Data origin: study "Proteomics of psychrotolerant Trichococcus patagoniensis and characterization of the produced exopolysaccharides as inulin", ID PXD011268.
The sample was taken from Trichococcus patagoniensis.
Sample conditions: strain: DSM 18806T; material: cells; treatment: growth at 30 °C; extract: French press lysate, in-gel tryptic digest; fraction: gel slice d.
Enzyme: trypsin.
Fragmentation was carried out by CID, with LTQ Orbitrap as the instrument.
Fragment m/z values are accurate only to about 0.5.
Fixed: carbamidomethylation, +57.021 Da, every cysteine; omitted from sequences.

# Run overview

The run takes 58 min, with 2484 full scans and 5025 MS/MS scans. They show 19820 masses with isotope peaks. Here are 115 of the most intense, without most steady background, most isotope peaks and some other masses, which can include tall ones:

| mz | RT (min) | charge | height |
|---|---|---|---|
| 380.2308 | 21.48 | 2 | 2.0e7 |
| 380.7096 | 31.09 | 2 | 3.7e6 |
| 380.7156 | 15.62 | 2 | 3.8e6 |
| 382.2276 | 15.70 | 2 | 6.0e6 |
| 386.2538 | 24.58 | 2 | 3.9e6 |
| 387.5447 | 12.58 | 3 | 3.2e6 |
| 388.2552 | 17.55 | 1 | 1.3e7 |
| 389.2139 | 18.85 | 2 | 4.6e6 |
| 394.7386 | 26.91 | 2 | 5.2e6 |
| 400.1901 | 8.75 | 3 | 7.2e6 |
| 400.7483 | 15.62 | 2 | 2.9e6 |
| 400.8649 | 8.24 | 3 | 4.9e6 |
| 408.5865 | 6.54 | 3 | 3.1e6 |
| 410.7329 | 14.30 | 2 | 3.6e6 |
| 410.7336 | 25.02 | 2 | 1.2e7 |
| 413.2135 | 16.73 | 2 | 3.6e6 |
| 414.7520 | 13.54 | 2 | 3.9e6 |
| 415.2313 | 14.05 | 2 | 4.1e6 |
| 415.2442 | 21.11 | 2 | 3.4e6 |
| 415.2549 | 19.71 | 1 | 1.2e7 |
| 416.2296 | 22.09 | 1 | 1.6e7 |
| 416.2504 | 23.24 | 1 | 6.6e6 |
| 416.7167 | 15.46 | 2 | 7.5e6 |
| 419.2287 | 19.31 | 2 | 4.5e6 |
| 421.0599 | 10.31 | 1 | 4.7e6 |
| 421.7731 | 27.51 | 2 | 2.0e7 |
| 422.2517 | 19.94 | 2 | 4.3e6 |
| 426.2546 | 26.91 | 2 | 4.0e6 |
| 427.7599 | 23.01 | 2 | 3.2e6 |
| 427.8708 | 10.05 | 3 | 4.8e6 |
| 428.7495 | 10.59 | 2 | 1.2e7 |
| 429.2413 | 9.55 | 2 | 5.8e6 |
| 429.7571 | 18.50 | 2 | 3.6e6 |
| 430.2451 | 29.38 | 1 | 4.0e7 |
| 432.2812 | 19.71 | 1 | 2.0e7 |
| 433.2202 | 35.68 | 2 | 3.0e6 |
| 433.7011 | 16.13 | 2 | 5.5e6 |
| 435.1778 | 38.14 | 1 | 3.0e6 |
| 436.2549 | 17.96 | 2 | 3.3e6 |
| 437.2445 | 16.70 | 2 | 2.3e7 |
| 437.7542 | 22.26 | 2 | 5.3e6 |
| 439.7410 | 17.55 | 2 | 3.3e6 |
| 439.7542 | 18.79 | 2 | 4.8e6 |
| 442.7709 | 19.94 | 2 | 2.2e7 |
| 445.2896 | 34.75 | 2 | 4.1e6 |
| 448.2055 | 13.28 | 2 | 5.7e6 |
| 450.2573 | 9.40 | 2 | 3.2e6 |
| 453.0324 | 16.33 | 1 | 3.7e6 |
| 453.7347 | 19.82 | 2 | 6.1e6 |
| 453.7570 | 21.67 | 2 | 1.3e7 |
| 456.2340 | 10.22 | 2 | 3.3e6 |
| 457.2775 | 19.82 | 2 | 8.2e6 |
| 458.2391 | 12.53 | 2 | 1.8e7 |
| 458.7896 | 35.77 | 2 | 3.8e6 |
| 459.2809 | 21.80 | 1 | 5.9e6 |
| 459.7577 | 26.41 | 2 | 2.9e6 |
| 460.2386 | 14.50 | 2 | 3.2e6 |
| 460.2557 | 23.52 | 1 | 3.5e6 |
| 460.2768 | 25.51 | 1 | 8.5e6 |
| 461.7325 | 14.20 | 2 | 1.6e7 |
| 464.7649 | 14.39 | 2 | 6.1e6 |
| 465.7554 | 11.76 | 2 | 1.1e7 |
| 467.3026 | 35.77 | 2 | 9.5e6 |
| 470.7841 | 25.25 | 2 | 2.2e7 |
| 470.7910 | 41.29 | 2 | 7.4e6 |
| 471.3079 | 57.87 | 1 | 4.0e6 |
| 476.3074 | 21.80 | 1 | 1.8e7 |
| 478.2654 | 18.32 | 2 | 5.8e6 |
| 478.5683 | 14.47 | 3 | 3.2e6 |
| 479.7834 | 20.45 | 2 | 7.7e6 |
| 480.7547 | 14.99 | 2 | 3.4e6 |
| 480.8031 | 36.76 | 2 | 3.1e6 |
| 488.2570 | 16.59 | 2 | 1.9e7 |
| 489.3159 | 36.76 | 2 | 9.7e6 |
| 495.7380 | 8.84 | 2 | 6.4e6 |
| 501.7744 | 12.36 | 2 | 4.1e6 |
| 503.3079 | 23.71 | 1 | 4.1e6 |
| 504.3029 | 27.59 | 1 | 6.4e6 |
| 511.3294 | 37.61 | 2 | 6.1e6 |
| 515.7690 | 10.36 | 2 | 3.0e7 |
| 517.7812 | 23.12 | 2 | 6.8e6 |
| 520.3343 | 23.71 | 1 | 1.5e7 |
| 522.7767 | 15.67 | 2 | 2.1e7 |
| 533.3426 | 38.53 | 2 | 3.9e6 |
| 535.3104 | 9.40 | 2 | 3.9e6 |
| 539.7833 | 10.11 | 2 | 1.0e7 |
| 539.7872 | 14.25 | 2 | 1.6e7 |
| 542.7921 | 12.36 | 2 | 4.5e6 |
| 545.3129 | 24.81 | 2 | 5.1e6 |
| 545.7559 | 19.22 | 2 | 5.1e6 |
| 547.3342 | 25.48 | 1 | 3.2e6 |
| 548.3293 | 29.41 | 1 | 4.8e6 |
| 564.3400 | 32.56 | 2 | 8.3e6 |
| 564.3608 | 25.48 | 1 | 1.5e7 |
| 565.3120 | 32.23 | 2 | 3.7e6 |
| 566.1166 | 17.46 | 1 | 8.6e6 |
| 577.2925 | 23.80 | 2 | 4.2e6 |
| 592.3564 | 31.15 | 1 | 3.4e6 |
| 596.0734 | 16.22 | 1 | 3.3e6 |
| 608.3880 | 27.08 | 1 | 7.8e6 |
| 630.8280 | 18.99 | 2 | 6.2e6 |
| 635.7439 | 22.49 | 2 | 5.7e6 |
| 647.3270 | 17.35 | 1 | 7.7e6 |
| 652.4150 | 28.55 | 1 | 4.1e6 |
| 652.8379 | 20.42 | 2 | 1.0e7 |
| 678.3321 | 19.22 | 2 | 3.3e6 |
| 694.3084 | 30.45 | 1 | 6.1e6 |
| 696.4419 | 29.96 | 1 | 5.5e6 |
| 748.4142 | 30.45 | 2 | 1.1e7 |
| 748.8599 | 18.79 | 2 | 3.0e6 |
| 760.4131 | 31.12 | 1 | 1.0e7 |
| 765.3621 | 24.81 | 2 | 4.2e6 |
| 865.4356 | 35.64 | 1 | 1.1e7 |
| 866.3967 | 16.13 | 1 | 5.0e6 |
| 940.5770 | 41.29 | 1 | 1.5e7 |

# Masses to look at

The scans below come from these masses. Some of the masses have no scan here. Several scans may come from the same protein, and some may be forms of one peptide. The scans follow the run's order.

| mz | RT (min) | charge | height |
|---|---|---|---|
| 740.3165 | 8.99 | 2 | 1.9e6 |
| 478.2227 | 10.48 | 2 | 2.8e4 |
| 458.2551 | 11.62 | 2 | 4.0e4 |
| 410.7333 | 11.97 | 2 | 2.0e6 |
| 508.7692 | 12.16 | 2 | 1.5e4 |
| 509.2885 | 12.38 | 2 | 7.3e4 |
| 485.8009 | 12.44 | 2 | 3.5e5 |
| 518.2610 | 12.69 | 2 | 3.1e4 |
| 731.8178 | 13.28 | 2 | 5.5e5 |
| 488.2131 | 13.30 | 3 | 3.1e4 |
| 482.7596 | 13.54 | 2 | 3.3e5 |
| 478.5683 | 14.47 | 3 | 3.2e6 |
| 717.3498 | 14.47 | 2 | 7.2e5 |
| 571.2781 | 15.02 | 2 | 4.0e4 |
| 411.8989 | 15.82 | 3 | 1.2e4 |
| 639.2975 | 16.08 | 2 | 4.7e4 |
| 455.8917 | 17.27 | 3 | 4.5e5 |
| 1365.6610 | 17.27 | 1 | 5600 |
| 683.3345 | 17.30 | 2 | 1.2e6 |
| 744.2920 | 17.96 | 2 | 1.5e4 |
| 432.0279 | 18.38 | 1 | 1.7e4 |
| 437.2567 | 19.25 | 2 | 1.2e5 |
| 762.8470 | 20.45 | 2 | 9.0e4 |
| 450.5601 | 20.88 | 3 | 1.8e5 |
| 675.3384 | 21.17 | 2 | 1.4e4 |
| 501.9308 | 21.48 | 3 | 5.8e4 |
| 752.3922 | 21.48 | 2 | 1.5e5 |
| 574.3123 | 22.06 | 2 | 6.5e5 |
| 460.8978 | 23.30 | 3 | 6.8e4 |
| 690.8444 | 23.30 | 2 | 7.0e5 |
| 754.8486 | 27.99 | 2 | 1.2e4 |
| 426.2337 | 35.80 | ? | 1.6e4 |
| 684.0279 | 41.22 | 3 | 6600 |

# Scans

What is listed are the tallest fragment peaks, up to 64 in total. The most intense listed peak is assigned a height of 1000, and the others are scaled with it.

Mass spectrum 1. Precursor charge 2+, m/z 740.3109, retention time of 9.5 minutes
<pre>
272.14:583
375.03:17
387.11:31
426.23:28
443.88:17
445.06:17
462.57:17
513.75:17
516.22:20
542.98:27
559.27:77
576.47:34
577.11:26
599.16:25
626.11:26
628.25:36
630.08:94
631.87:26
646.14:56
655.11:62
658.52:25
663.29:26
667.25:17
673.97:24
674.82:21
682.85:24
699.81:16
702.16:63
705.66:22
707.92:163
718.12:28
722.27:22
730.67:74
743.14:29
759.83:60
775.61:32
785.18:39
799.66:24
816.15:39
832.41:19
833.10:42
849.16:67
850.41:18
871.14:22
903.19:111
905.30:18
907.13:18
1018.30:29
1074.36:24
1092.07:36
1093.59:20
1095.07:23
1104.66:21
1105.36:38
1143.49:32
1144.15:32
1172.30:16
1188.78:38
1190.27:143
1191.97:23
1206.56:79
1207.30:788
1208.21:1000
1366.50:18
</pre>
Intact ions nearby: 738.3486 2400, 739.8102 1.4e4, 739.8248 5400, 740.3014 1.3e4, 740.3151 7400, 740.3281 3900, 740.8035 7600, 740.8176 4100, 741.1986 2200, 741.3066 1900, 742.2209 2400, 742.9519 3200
Putative peptide: LGGM(ox)SN(deam)SGEGGEDPR
Match confidence: 0.95
Next best: -
From: Glutamate synthase (NADH) large subunit (C8U37_10539, A0A2T5IMV9)
Interpreted peaks: y2 at 272.14 | b4 at 375.03 | y3 at 387.11 | b6 at 577.11 | y6 at 630.08 | y13^2 at 655.11 | y8 at 816.15 | b9-NH3 at 833.10 | y9 at 903.19 | b10 at 907.13 | y10 at 1018.30 | y11 at 1105.36 | b13-H2O at 1190.27 | b13 at 1208.21

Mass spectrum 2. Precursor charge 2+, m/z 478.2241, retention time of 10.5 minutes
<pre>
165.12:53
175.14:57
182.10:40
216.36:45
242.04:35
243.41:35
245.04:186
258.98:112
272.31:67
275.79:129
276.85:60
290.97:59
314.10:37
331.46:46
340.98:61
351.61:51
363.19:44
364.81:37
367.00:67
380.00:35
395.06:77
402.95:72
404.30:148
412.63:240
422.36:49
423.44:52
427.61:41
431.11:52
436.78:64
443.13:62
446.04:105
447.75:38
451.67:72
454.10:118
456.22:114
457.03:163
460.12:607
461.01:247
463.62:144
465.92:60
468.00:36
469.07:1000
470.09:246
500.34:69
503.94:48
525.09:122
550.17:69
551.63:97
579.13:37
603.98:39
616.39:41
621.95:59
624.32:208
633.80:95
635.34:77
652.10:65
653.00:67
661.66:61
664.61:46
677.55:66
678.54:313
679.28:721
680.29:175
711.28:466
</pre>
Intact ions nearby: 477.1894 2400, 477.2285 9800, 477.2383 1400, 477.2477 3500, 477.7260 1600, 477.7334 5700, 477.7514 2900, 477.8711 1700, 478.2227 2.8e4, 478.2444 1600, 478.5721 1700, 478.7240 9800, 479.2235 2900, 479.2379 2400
Putative peptide: DESVAYGSK
Match confidence: 0.98
Next best: -
From: Ribosome-binding factor A (rbfA, A0A2T5IK95)
Interpreted peaks: b2 at 245.04 | y3 at 290.97 | b3-H2O at 314.10 | b4 at 431.11 | y4 at 454.10 | parent-H2O^2 at 469.07 | y5 at 525.09 | y6 at 624.32 | y7 at 711.28

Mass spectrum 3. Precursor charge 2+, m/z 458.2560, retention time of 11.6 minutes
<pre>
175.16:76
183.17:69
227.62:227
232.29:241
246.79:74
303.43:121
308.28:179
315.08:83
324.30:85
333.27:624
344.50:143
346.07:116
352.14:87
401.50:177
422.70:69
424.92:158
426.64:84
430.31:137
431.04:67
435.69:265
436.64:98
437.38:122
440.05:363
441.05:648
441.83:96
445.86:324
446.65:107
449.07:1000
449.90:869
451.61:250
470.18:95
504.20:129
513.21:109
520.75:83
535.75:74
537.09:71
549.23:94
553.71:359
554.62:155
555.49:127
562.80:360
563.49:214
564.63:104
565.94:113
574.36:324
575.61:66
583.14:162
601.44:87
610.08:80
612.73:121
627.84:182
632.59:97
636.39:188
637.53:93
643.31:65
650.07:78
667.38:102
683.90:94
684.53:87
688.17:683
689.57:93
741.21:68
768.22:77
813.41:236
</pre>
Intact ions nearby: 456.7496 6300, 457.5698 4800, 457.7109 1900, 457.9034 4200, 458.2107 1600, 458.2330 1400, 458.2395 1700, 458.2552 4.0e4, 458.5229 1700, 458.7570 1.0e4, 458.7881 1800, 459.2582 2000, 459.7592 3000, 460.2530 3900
Putative peptide: LNNQITGR
Match confidence: 0.99
Next best: -
From: Phosphoribosylaminoimidazole-succinocarboxamide synthase (purC, A0A2T5IIL1)
Interpreted peaks: y1 at 175.16 | y3-H2O at 315.08 | y3 at 333.27 | y4 at 445.86 | parent-H2O^2 at 449.07 | b4 at 470.18 | y5 at 574.36 | b5 at 583.14 | b6-NH3 at 667.38 | y6 at 688.17 | b7 at 741.21

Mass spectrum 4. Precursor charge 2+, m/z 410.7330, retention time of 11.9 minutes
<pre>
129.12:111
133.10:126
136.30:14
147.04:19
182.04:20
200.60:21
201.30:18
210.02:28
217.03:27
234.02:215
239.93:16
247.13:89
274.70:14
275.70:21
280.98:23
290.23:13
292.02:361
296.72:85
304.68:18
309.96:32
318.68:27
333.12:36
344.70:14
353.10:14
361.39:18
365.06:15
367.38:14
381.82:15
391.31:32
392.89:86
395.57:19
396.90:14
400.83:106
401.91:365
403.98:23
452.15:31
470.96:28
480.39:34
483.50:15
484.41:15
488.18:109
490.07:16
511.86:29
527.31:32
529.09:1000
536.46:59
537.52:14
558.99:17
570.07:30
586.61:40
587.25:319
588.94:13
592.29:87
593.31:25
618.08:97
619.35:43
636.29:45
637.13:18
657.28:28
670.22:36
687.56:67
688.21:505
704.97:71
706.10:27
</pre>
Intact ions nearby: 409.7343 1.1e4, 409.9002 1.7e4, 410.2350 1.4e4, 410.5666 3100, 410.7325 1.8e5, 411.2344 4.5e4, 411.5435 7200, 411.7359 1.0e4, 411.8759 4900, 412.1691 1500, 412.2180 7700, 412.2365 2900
Putative peptide: YKPVVTN
Match confidence: 0.95
Next best: -
From: Glutamate synthase (NADH) large subunit (C8U37_10539, A0A2T5IMV9)
Interpreted peaks: y1 at 133.10 | y2-NH3 at 217.03 | y2 at 234.02 | b2 at 292.02 | y3 at 333.12 | parent-H2O^2 at 401.91 | b4 at 488.18 | y5 at 529.09 | b5 at 587.25 | y6 at 657.28 | b6-H2O at 670.22 | b6 at 688.21

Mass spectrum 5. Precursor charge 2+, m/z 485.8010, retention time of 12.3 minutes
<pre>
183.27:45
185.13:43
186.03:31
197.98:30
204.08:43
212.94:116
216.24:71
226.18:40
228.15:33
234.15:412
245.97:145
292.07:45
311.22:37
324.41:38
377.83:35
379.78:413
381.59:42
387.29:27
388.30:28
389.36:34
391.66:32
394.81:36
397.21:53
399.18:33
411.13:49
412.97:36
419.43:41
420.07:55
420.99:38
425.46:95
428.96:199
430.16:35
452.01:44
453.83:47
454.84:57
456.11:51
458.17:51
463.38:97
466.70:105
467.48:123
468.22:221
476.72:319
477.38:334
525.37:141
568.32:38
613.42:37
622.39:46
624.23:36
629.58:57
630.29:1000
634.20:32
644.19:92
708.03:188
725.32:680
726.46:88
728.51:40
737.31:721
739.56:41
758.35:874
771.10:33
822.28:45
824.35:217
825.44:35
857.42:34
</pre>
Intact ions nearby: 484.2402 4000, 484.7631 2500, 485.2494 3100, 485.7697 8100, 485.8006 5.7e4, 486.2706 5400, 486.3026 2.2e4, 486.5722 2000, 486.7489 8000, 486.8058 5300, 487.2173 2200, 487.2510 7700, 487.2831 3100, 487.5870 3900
Putative peptide: IVKPAIDSK
Match confidence: 0.99
Next best: -
From: Glutamate synthase (NADH) large subunit (C8U37_10539, A0A2T5IMV9)
Interpreted peaks: a2 at 185.13 | b2 at 212.94 | y2 at 234.15 | y7^2 at 379.78 | parent-H2O^2 at 476.72 | b6 at 622.39 | y6 at 630.29 | b7 at 737.31 | y7 at 758.35 | b8 at 824.35 | b8 isotope at 825.44 | y8 at 857.42

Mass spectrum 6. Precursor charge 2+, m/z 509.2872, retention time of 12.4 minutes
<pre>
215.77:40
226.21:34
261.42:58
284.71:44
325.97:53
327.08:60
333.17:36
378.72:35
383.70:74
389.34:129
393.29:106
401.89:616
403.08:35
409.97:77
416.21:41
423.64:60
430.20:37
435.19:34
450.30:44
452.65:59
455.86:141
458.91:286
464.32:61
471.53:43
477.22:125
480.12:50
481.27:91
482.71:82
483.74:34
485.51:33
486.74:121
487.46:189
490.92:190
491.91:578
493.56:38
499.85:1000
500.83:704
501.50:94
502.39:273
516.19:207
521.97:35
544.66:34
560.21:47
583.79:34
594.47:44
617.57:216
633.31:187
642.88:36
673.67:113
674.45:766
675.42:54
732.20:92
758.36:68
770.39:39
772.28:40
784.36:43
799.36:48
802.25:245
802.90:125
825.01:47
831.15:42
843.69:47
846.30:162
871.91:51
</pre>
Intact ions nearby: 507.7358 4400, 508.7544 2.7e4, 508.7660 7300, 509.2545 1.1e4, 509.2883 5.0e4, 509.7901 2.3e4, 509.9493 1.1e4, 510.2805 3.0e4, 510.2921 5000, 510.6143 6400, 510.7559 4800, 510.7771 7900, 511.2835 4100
Putative peptide: TNKGDITIR
Match confidence: 0.90
Next best: -
From: Peptidyl-prolyl cis-trans isomerase (C8U37_112116, A0A2T5IJ42)
Interpreted peaks: b3-NH3 at 327.08 | y3 at 389.34 | y7^2 at 401.89 | y8^2 at 458.91 | parent-H2O^2 at 499.85 | y4 at 502.39 | b5 at 516.19 | y5 at 617.57 | y6 at 674.45 | y6 isotope at 675.42 | b8 at 843.69

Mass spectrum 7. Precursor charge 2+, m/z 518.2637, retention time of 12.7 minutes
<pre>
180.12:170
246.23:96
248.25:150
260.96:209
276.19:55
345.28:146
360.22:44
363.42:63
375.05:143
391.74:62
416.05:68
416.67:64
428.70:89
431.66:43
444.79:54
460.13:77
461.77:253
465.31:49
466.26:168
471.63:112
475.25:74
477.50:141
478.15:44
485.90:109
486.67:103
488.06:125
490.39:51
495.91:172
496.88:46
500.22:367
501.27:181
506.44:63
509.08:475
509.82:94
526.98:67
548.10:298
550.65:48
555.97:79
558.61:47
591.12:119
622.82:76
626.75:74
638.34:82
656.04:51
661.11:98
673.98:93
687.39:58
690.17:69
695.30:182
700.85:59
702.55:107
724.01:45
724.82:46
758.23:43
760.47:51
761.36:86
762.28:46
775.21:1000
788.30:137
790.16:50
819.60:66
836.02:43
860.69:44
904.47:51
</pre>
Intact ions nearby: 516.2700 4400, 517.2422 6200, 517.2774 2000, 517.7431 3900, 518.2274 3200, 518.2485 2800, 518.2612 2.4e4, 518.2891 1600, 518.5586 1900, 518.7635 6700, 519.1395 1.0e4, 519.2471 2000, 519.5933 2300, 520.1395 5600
Putative peptide: IM(ox)NLANDTK
Match confidence: 0.99
Next best: -
From: P-type Ca(2+) transporter (C8U37_10563, A0A2T5IMW7)
Interpreted peaks: b2 at 260.96 | b3 at 375.05 | y8^2 at 461.77 | b4 at 488.06 | parent-H2O^2 at 509.08 | y5 at 548.10 | y6 at 661.11 | y7-NH3 at 758.23 | y7 at 775.21 | b7 at 788.30

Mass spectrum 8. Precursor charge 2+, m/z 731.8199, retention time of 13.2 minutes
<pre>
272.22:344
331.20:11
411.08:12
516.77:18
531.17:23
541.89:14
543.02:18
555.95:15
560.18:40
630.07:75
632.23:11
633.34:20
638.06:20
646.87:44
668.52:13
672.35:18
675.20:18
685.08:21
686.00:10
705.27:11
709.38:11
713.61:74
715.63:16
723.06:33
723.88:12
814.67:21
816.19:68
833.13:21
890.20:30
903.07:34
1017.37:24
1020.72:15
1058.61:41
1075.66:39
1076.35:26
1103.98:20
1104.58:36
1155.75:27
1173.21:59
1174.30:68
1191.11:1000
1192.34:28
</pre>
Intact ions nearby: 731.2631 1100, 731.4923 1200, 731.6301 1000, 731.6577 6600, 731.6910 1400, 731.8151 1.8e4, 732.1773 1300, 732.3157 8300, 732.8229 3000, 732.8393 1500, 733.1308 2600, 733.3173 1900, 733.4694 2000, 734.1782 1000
Relative to scan 1, this peptide measures about 16.98 Da lighter. Shared peaks include scan 1's y2 and y9. Moved by the same mass: that scan's b6 to 560.18, b10 to 890.20, b13 to 1191.11.
Putative peptide: LGGMSNSGEGGEDPR
Match confidence: 0.99
Next best: -
From: Glutamate synthase (NADH) large subunit (C8U37_10539, A0A2T5IMV9)
Interpreted peaks: y2 at 272.22 | b6 at 560.18 | b9 at 833.13 | b10 at 890.20 | y9 at 903.07 | y10 at 1017.37 | b12 at 1076.35 | b13-H2O at 1173.21 | b13-NH3 at 1174.30 | b13 at 1191.11

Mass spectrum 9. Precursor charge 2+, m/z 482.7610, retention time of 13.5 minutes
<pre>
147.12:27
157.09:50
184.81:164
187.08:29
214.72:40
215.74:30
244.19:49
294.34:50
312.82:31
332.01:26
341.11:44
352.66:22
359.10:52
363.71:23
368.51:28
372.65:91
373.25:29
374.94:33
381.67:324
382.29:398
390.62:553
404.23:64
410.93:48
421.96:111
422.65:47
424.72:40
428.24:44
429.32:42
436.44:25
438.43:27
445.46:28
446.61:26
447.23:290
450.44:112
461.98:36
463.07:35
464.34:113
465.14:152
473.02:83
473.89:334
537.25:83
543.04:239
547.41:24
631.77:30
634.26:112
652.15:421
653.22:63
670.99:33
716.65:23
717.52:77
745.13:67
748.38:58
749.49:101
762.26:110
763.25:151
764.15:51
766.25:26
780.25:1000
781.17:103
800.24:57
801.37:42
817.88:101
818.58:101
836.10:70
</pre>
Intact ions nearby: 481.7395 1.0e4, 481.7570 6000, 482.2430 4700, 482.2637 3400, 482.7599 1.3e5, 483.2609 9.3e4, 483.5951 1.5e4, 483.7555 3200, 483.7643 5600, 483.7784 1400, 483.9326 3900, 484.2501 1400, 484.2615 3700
Putative peptide: ALQDDKFK
Match confidence: 0.99
Next best: -
From: Glutamate synthase (NADH) large subunit (C8U37_10539, A0A2T5IMV9)
Interpreted peaks: y1 at 147.12 | a2 at 157.09 | b2 at 184.81 | y6-H2O^2 at 381.67 | y6^2 at 390.62 | b4-NH3 at 410.93 | y3 at 421.96 | b4 at 428.24 | y7^2 at 447.23 | parent-H2O^2 at 473.89 | y4 at 537.25 | b5 at 543.04 | y5-H2O at 634.26 | y5 at 652.15 | y6-H2O at 762.26 | y6-NH3 at 763.25 | y6-NH3 isotope at 764.15 | y6 at 780.25 | y6 isotope at 781.17 | b7-H2O at 800.24

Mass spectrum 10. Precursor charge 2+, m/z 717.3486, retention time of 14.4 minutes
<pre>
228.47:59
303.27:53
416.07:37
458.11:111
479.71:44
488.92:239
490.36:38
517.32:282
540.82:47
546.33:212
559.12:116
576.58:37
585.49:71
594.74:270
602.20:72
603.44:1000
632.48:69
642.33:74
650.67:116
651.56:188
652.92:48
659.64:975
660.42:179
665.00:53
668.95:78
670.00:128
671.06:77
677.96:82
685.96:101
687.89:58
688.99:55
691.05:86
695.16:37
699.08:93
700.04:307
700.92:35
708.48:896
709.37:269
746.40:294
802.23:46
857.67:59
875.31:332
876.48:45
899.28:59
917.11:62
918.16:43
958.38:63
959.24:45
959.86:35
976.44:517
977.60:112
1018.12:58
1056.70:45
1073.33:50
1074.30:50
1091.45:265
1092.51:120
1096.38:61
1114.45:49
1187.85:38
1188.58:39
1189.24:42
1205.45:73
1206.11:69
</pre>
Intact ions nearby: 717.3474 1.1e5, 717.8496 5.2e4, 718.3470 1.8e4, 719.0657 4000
Putative peptide: DLNDTENDTIKR
Match confidence: 0.99
Next best: -
From: Glutamate synthase (NADH) large subunit (C8U37_10539, A0A2T5IMV9)
Interpreted peaks: y2 at 303.27 | b4 at 458.11 | y8^2 at 488.92 | y4 at 517.32 | y9^2 at 546.33 | b5 at 559.12 | y10^2 at 603.44 | y11^2 at 659.64 | parent-H2O^2 at 708.48 | y6 at 746.40 | b7 at 802.23 | y7 at 875.31 | y7 isotope at 876.48 | b8-H2O at 899.28 | y8-H2O at 958.38 | y8-H2O isotope at 959.24 | y8 at 976.44 | y8 isotope at 977.60 | y9 at 1091.45 | y9 isotope at 1092.51 | b10-NH3 at 1114.45 | y10 at 1205.45

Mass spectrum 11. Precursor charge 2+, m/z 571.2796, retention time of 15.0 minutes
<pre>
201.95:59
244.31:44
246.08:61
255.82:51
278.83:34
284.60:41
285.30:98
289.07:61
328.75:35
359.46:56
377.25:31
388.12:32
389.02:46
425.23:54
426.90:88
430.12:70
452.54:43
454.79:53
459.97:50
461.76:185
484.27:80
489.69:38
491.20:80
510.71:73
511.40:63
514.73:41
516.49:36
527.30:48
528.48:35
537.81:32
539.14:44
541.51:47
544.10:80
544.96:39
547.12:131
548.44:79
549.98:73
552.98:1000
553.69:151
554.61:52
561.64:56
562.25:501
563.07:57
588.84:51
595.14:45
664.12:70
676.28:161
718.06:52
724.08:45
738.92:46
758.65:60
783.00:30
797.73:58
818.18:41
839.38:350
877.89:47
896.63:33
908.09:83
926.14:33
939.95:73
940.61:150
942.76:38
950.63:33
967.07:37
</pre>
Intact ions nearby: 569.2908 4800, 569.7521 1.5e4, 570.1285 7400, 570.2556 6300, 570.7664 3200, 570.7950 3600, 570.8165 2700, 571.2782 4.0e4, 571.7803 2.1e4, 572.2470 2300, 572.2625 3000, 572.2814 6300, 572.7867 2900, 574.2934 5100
Putative peptide: NSTYESTIAR
Match confidence: 0.99
Next best: -
From: Uridine kinase (C8U37_108121, A0A2T5IL73)
Interpreted peaks: b2 at 201.95 | y2 at 246.08 | y8-H2O^2 at 461.76 | y5 at 547.12 | parent-H2O^2 at 562.25 | b5 at 595.14 | b6-H2O at 664.12 | y6 at 676.28 | y7 at 839.38

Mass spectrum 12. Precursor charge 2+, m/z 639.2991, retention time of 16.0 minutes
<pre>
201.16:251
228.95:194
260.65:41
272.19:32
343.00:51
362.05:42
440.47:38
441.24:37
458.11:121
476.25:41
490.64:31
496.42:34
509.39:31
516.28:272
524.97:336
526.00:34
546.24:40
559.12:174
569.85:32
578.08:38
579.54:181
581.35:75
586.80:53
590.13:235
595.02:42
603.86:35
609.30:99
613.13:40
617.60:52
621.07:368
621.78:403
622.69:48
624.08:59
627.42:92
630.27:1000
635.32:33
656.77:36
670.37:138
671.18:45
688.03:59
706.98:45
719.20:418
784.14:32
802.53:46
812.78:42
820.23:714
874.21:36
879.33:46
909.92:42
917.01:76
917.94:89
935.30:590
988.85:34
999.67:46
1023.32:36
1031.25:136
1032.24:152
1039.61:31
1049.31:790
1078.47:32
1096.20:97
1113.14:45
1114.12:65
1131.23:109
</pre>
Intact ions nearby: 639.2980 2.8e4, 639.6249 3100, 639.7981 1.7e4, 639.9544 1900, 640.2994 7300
Relative to scan 10, this peptide measures about 156.10 Da lighter. Shared peaks include that scan's b5. Shifted by that mass: scan 10's y6 to 590.13 (y5 here), y7 to 719.20 (y6 here), y8 to 820.23 (y7 here), y9 to 935.30 (y8 here), y10 to 1049.31 (y9 here).
Putative peptide: DLNDTENDTIK
Match confidence: 0.99
Next best: -
From: Glutamate synthase (NADH) large subunit (C8U37_10539, A0A2T5IMV9)
Interpreted peaks: b2 at 228.95 | b3 at 343.00 | b4 or y4-H2O at 458.11 | y4 at 476.25 | y9-H2O^2 at 516.28 | y9^2 at 524.97 | b5 at 559.12 | y5 at 590.13 | parent-H2O^2 at 630.27 | b6 at 688.03 | y6 at 719.20 | b7-H2O at 784.14 | y7 at 820.23 | y8 at 935.30 | y9-H2O at 1031.25 | y9-NH3 at 1032.24 | y9 at 1049.31 | b10 at 1131.23

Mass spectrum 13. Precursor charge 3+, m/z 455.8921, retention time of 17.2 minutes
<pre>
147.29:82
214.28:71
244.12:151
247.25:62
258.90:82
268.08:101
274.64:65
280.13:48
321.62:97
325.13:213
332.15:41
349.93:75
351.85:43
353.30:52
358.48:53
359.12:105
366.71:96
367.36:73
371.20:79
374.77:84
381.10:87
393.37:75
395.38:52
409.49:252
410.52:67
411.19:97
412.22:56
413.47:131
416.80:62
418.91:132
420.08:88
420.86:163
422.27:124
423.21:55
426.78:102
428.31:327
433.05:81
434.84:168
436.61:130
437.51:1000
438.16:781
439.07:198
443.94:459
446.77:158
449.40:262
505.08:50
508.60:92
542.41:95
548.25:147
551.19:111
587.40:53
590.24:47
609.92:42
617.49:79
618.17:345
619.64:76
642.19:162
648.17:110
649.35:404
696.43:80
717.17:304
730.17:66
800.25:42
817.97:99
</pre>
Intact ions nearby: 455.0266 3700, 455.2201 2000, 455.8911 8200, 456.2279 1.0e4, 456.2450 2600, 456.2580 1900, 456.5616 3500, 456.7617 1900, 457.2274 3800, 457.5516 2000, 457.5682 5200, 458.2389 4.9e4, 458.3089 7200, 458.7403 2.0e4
Putative peptide: M(ox)VEEIVTSEGQK
Match confidence: 0.99
Next best: -
From: Glutamate synthase (NADH) large subunit (C8U37_10539, A0A2T5IMV9)
Interpreted peaks: y1 at 147.29 | b2 at 247.25 | y5^2 at 274.64 | y6^2 at 325.13 | y3 at 332.15 | b6^2 at 359.12 | y7^2 at 374.77 | b4 at 505.08 | y5 at 548.25 | y11^2 at 609.92 | b5 at 618.17 | y6 at 649.35 | b6 at 717.17

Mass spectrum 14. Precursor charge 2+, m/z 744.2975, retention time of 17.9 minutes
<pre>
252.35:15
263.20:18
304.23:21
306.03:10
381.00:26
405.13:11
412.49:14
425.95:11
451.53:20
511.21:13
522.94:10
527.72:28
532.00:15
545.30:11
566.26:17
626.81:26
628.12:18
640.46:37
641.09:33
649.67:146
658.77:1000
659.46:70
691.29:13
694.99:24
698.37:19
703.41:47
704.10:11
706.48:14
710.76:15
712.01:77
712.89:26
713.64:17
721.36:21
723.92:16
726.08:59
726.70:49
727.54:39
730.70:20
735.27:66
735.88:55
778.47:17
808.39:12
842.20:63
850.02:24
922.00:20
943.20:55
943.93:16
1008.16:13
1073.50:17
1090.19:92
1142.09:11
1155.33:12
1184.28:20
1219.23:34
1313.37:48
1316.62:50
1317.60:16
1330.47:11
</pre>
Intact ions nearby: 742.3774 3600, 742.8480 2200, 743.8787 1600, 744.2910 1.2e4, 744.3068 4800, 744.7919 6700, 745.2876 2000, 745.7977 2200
Putative peptide: GNPEM(ox)TEM(ox)DFER
Match confidence: 0.99
Next best: -
From: Glutamate synthase (NADH) large subunit (C8U37_10539, A0A2T5IMV9)
Interpreted peaks: y2 at 304.23 | b4-NH3 at 381.00 | y10-H2O^2 at 649.67 | y10^2 at 658.77 | y5-H2O at 694.99 | parent-H2O^2 at 735.27 | y6 at 842.20 | y7 at 943.20 | y8 at 1090.19 | b10 at 1184.28 | y9 at 1219.23 | b11 at 1313.37

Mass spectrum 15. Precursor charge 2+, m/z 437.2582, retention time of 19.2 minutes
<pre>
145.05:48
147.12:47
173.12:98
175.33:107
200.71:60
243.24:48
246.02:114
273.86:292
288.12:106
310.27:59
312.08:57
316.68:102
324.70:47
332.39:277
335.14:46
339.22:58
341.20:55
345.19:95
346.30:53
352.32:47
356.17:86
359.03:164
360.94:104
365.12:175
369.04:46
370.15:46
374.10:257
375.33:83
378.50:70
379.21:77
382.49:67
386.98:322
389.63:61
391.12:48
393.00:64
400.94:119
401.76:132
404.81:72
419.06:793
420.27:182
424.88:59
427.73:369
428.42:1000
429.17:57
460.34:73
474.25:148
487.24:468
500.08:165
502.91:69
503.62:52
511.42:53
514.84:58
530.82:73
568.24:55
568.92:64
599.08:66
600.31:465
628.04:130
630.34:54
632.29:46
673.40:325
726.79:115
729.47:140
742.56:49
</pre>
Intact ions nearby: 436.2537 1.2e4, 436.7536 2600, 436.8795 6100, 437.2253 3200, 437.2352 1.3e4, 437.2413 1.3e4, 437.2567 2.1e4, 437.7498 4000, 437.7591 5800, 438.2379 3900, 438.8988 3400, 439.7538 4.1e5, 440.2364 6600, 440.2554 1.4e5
Putative peptide: SGEIIQVK
Match confidence: 0.99
Next best: -
From: P-type Ca(2+) transporter (C8U37_10563, A0A2T5IMW7)
Interpreted peaks: b2 at 145.05 | y1 at 147.12 | y2 or a3 at 246.02 | b3 at 273.86 | y3-H2O or y6-H2O^2 at 356.17 | y6^2 at 365.12 | b4-H2O at 369.04 | y3 at 374.10 | b4 at 386.98 | parent-H2O^2 at 428.42 | y4 at 487.24 | b5 at 500.08 | y5 at 600.31 | b6 at 628.04 | y6 at 729.47

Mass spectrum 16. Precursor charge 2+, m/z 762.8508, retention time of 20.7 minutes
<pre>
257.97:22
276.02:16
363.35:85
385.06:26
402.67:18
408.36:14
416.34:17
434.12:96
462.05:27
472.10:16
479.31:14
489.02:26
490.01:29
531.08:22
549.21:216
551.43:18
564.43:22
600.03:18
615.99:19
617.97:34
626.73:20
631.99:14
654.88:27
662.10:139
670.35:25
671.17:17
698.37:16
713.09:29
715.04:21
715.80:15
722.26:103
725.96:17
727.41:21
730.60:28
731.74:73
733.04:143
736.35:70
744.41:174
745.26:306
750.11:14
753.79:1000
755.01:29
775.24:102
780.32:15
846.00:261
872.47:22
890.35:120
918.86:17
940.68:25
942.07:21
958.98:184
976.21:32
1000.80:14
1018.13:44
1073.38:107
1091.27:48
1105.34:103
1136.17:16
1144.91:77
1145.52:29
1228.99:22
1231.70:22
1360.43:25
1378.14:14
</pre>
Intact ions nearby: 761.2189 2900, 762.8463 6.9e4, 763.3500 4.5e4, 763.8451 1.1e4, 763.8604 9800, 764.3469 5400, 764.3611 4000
Putative peptide: QGSM(ox)SQDLLDASEK
Match confidence: 0.99
Next best: -
From: Glutamate synthase (NADH) large subunit (C8U37_10539, A0A2T5IMV9)
Interpreted peaks: y2-H2O at 257.97 | y2 at 276.02 | y4 at 434.12 | b5-H2O at 489.02 | b5-NH3 at 490.01 | y5-H2O at 531.08 | y5 at 549.21 | b6-NH3 at 617.97 | y11^2 at 626.73 | y6 at 662.10 | y12^2 at 670.35 | b7-NH3 at 733.04 | b7 at 750.11 | parent-H2O^2 at 753.79 | y7 at 775.24 | b8-NH3 at 846.00 | y8 at 890.35 | b9 at 976.21 | b10-H2O at 1073.38 | b10 at 1091.27 | y10 at 1105.34 | b13-H2O at 1360.43

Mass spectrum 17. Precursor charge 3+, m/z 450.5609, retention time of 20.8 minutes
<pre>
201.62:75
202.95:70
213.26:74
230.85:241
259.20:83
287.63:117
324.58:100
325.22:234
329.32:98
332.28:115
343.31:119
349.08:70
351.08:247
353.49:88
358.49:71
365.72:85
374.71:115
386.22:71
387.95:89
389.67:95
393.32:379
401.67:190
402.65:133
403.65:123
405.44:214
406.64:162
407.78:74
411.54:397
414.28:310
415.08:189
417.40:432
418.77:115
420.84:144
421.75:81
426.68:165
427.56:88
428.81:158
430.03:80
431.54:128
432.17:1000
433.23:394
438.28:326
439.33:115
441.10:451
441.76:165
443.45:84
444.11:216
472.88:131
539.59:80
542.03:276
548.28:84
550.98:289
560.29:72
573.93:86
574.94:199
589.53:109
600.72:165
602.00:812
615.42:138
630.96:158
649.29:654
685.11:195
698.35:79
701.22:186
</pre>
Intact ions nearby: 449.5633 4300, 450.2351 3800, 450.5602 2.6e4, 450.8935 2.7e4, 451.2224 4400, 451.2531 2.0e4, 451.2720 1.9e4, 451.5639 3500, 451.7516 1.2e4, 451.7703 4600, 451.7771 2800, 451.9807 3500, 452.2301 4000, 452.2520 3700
Compared with scan 13, the neutral mass is about 15.99 Da lighter. Shared peaks include that scan's y5, y6, y6^2 and y7^2. Moved by the same mass, divided by the ion's charge: that scan's b6 to 701.22, b6^2 to 351.08.
Putative peptide: MVEEIVTSEGQK
Match confidence: 0.99
Next best: -
From: Glutamate synthase (NADH) large subunit (C8U37_10539, A0A2T5IMV9)
Interpreted peaks: a2 at 202.95 | y6^2 at 325.22 | b6^2 at 351.08 | y7^2 at 374.71 | b7^2 at 401.67 | y5 at 548.28 | y10^2 at 560.29 | b5 or b11^2 at 602.00 | y6 at 649.29 | b6 at 701.22

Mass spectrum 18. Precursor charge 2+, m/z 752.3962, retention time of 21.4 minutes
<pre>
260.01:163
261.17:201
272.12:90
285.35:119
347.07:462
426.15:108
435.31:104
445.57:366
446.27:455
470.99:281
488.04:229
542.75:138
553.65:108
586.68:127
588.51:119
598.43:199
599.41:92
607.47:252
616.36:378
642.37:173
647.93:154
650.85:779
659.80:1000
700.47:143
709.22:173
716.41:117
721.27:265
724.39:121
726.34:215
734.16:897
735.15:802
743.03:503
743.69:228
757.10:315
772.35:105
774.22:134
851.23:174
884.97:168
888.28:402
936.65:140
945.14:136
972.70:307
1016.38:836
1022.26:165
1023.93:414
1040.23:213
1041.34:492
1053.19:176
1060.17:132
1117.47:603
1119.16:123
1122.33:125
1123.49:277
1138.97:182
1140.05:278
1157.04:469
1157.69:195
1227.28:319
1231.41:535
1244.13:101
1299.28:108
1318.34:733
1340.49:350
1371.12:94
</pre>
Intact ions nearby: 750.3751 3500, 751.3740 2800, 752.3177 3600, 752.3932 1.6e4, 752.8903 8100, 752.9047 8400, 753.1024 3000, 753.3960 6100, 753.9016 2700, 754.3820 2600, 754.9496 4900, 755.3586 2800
Putative peptide: NASNTQNNTIVSLK
Match confidence: 0.99
Next best: -
From: Uncharacterized protein (C8U37_10633, A0A2T5IM53)
Interpreted peaks: y2 at 260.01 | y3 at 347.07 | y4 at 446.27 | b5-NH3 at 470.99 | b5 at 488.04 | y11^2 or b6 at 616.36 | y12^2 at 659.80 | parent-H2O^2 at 743.03 | y7 at 774.22 | y8 at 888.28 | b9 at 945.14 | y9 at 1016.38 | b10-H2O at 1040.23 | y10 at 1117.47 | y11 at 1231.41 | y12 at 1318.34

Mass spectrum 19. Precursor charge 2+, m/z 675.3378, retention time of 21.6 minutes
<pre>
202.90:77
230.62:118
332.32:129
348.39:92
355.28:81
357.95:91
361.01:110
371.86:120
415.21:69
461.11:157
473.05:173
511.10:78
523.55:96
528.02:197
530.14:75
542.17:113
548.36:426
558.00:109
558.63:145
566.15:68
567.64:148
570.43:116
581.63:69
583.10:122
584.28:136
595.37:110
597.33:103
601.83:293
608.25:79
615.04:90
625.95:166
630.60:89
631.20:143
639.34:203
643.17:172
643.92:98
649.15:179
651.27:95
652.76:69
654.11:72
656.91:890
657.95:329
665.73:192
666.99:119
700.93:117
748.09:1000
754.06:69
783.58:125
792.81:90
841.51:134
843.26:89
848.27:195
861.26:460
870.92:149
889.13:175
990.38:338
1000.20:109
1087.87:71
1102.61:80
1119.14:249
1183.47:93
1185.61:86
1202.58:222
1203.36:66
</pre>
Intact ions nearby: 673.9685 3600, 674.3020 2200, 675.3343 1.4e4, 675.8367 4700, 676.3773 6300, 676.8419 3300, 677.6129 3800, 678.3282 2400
Putative peptide: MVEEIVTSEGQK
Match confidence: 0.99
Next best: -
From: Glutamate synthase (NADH) large subunit (C8U37_10539, A0A2T5IMV9)
Interpreted peaks: a2 at 202.90 | y4 at 461.11 | y5-H2O at 530.14 | y5 at 548.36 | y6-H2O at 631.20 | y6 at 649.15 | y7 at 748.09 | y8-H2O at 843.26 | y8 at 861.26 | b8 at 889.13 | y9 at 990.38 | b9-H2O at 1000.20 | y10 at 1119.14

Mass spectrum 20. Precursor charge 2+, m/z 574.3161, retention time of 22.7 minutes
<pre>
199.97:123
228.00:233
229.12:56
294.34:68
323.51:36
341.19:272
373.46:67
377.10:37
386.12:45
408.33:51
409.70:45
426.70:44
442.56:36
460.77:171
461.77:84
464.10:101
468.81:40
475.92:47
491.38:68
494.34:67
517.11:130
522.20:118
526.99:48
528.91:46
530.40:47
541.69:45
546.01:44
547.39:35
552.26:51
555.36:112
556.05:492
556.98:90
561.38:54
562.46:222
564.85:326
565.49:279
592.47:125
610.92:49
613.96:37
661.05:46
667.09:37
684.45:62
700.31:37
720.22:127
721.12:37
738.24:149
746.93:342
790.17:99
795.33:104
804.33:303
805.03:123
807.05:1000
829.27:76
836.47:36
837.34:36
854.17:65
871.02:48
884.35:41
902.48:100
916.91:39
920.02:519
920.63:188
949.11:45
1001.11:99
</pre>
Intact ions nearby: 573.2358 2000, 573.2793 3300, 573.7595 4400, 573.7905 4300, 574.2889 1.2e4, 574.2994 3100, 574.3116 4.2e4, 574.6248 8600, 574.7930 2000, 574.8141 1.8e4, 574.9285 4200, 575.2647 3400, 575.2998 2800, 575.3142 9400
Putative peptide: NLLSQQGIM(ox)K
Match confidence: 0.99
Next best: -
From: Small ribosomal subunit protein bS16 (rpsP, A0A2T5IAE5)
Interpreted peaks: a2 at 199.97 | b2 at 228.00 | b3 at 341.19 | y8^2 at 460.77 | y4 at 464.10 | y9^2 at 517.11 | b5 at 556.05 | b5 isotope at 556.98 | parent-H2O^2 at 564.85 | y6 at 720.22 | y6 isotope at 721.12 | y7-NH3 at 790.17 | y7 at 807.05 | b8-H2O at 836.47 | y8 at 920.02

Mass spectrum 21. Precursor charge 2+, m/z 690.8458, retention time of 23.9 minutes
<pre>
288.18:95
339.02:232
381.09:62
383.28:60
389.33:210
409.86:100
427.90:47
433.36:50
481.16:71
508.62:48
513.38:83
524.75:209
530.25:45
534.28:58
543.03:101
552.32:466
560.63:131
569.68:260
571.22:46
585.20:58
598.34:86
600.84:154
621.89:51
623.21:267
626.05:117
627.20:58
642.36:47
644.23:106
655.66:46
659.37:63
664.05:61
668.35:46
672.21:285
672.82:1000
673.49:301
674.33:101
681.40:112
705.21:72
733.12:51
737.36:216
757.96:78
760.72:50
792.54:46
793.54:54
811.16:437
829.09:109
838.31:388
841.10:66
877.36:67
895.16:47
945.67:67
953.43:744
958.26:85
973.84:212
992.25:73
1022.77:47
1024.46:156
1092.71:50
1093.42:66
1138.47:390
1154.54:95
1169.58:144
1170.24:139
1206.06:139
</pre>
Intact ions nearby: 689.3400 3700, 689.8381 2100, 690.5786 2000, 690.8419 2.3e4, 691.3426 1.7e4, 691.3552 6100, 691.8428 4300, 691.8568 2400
Putative peptide: EINADTNAYTLR
Match confidence: 0.99
Next best: -
From: Glutamate synthase (NADH) large subunit (C8U37_10539, A0A2T5IMV9)
Interpreted peaks: y2 at 288.18 | b3-H2O at 339.02 | y3 at 389.33 | y4-H2O at 534.28 | y4 at 552.32 | y10^2 at 569.68 | y5 at 623.21 | b6 at 644.23 | y6 at 737.36 | y7 at 838.31 | y8 at 953.43 | b9 at 992.25 | y9 at 1024.46 | b10 at 1093.42 | y10 at 1138.47

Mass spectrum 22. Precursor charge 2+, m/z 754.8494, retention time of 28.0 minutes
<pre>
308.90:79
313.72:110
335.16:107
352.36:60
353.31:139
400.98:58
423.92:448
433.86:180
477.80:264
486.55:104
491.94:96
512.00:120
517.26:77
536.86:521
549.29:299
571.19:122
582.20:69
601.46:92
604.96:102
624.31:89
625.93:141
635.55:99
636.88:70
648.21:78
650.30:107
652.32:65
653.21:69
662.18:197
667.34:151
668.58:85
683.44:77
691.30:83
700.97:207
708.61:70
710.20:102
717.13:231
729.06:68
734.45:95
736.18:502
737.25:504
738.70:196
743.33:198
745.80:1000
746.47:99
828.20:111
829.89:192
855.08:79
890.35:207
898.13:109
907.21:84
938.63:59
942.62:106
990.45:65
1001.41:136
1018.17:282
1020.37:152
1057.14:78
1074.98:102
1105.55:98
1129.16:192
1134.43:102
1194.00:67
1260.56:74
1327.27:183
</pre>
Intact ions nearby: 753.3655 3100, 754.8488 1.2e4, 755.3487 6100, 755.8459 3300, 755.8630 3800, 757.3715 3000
Against scan 16, this peptide measures about 16.00 Da lighter. The peaks in common include scan 16's y4, y5, y6, y8 and y10.
Putative peptide: QGSMSQDLLDASEK
Match confidence: 0.99
Next best: -
From: Glutamate synthase (NADH) large subunit (C8U37_10539, A0A2T5IMV9)
Interpreted peaks: y4 at 433.86 | y5 at 549.29 | y12-H2O^2 at 653.21 | y6 at 662.18 | b7-NH3 at 717.13 | parent-H2O^2 at 745.80 | y8 at 890.35 | y9-NH3 at 1001.41 | y9 at 1018.17 | b10-H2O at 1057.14 | y10 at 1105.55

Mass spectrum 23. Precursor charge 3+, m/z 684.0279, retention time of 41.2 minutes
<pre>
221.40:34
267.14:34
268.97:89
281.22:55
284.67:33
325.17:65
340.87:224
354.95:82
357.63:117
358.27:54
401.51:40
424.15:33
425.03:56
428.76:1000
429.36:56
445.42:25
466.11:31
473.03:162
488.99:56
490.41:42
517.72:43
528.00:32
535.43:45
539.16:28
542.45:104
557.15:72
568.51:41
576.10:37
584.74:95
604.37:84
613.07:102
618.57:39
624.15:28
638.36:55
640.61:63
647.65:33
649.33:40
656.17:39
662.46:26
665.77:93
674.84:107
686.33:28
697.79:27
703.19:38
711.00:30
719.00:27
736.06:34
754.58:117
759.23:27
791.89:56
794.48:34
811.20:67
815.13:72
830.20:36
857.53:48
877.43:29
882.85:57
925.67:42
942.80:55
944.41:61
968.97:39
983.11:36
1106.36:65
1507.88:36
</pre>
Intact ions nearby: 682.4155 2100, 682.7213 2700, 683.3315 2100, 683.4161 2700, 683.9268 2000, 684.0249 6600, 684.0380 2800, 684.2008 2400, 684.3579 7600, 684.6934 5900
Putative peptide: TVDLSSVLYQPYAAPNVGR
Match confidence: 0.99
Next best: -
From: Glutamate synthase (NADH) large subunit (C8U37_10539, A0A2T5IMV9)
Interpreted peaks: y8^2 at 424.15 | b4 at 428.76 | y9^2 at 473.03 | y5 at 542.45 | y6 at 613.07 | y12-H2O^2 at 665.77 | y12^2 or b12-H2O^2 at 674.84 | b14^2 at 754.58 | y15^2 at 811.20 | b8 at 815.13 | y8-NH3 at 830.20 | y9 at 944.41 | b10 at 1106.36

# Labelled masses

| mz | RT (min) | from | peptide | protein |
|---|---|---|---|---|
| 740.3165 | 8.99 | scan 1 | LGGM(ox)SN(deam)SGEGGEDPR | Glutamate synthase (NADH) large subunit (A0A2T5IMV9) |
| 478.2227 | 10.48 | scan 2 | DESVAYGSK | rbfA |
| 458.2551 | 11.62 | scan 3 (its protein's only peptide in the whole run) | LNNQITGR | purC (rests on one peptide) |
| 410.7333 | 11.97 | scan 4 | YKPVVTN | Glutamate synthase (NADH) large subunit (A0A2T5IMV9) |
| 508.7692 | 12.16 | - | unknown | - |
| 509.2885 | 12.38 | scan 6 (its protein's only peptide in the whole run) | TNKGDITIR | Peptidyl-prolyl cis-trans isomerase (A0A2T5IJ42) (rests on one peptide) |
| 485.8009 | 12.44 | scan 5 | IVKPAIDSK | Glutamate synthase (NADH) large subunit (A0A2T5IMV9) |
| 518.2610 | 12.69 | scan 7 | IM(ox)NLANDTK | P-type Ca(2+) transporter (A0A2T5IMW7) |
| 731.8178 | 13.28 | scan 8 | LGGMSNSGEGGEDPR | Glutamate synthase (NADH) large subunit (A0A2T5IMV9) |
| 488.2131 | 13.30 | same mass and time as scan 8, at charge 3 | LGGMSNSGEGGEDPR | Glutamate synthase (NADH) large subunit (A0A2T5IMV9) |
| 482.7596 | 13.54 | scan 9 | ALQDDKFK | Glutamate synthase (NADH) large subunit (A0A2T5IMV9) |
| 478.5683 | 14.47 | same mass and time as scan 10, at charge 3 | DLNDTENDTIKR | Glutamate synthase (NADH) large subunit (A0A2T5IMV9) |
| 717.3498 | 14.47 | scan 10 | DLNDTENDTIKR | Glutamate synthase (NADH) large subunit (A0A2T5IMV9) |
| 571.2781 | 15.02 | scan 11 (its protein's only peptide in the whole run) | NSTYESTIAR | Uridine kinase (A0A2T5IL73) (rests on one peptide) |
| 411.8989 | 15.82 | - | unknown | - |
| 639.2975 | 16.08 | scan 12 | DLNDTENDTIK | Glutamate synthase (NADH) large subunit (A0A2T5IMV9) |
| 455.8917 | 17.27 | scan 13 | M(ox)VEEIVTSEGQK | Glutamate synthase (NADH) large subunit (A0A2T5IMV9) |
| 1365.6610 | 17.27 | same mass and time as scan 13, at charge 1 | M(ox)VEEIVTSEGQK | Glutamate synthase (NADH) large subunit (A0A2T5IMV9) |
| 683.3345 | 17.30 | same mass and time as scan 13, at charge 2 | M(ox)VEEIVTSEGQK | Glutamate synthase (NADH) large subunit (A0A2T5IMV9) |
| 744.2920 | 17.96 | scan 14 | GNPEM(ox)TEM(ox)DFER | Glutamate synthase (NADH) large subunit (A0A2T5IMV9) |
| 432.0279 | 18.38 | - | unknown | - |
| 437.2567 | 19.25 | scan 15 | SGEIIQVK | P-type Ca(2+) transporter (A0A2T5IMW7) |
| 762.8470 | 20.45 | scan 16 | QGSM(ox)SQDLLDASEK | Glutamate synthase (NADH) large subunit (A0A2T5IMV9) |
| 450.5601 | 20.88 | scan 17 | MVEEIVTSEGQK | Glutamate synthase (NADH) large subunit (A0A2T5IMV9) |
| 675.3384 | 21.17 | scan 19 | MVEEIVTSEGQK | Glutamate synthase (NADH) large subunit (A0A2T5IMV9) |
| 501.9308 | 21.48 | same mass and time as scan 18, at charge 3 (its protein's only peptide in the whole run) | NASNTQNNTIVSLK | Uncharacterized protein (A0A2T5IM53) (rests on one peptide) |
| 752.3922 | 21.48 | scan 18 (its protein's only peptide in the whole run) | NASNTQNNTIVSLK | Uncharacterized protein (A0A2T5IM53) (rests on one peptide) |
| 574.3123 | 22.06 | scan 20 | NLLSQQGIM(ox)K | rpsP |
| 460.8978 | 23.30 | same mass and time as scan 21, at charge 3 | EINADTNAYTLR | Glutamate synthase (NADH) large subunit (A0A2T5IMV9) |
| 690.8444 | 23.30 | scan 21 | EINADTNAYTLR | Glutamate synthase (NADH) large subunit (A0A2T5IMV9) |
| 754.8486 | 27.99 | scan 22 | QGSMSQDLLDASEK | Glutamate synthase (NADH) large subunit (A0A2T5IMV9) |
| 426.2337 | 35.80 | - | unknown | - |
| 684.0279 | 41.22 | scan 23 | TVDLSSVLYQPYAAPNVGR | Glutamate synthase (NADH) large subunit (A0A2T5IMV9) |

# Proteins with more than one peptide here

- Scans 1, 4, 5, 8, 9, 10, 12, 13, 14, 16, 17, 19, 21, 22 and 23: 11 peptides of Glutamate synthase (NADH) large subunit (C8U37_10539, A0A2T5IMV9). These scans cover residues 113-124, 157-168, 273-286, 581-588, 842-853, 906-920, 1209-1227, 1249-1257, 1443-1454 and 1519-1525 of its 1525 residues.
- Scans 7 and 15: 2 peptides of P-type Ca(2+) transporter (C8U37_10563, A0A2T5IMW7). These scans cover residues 128-135 and 370-378 of its 890 residues.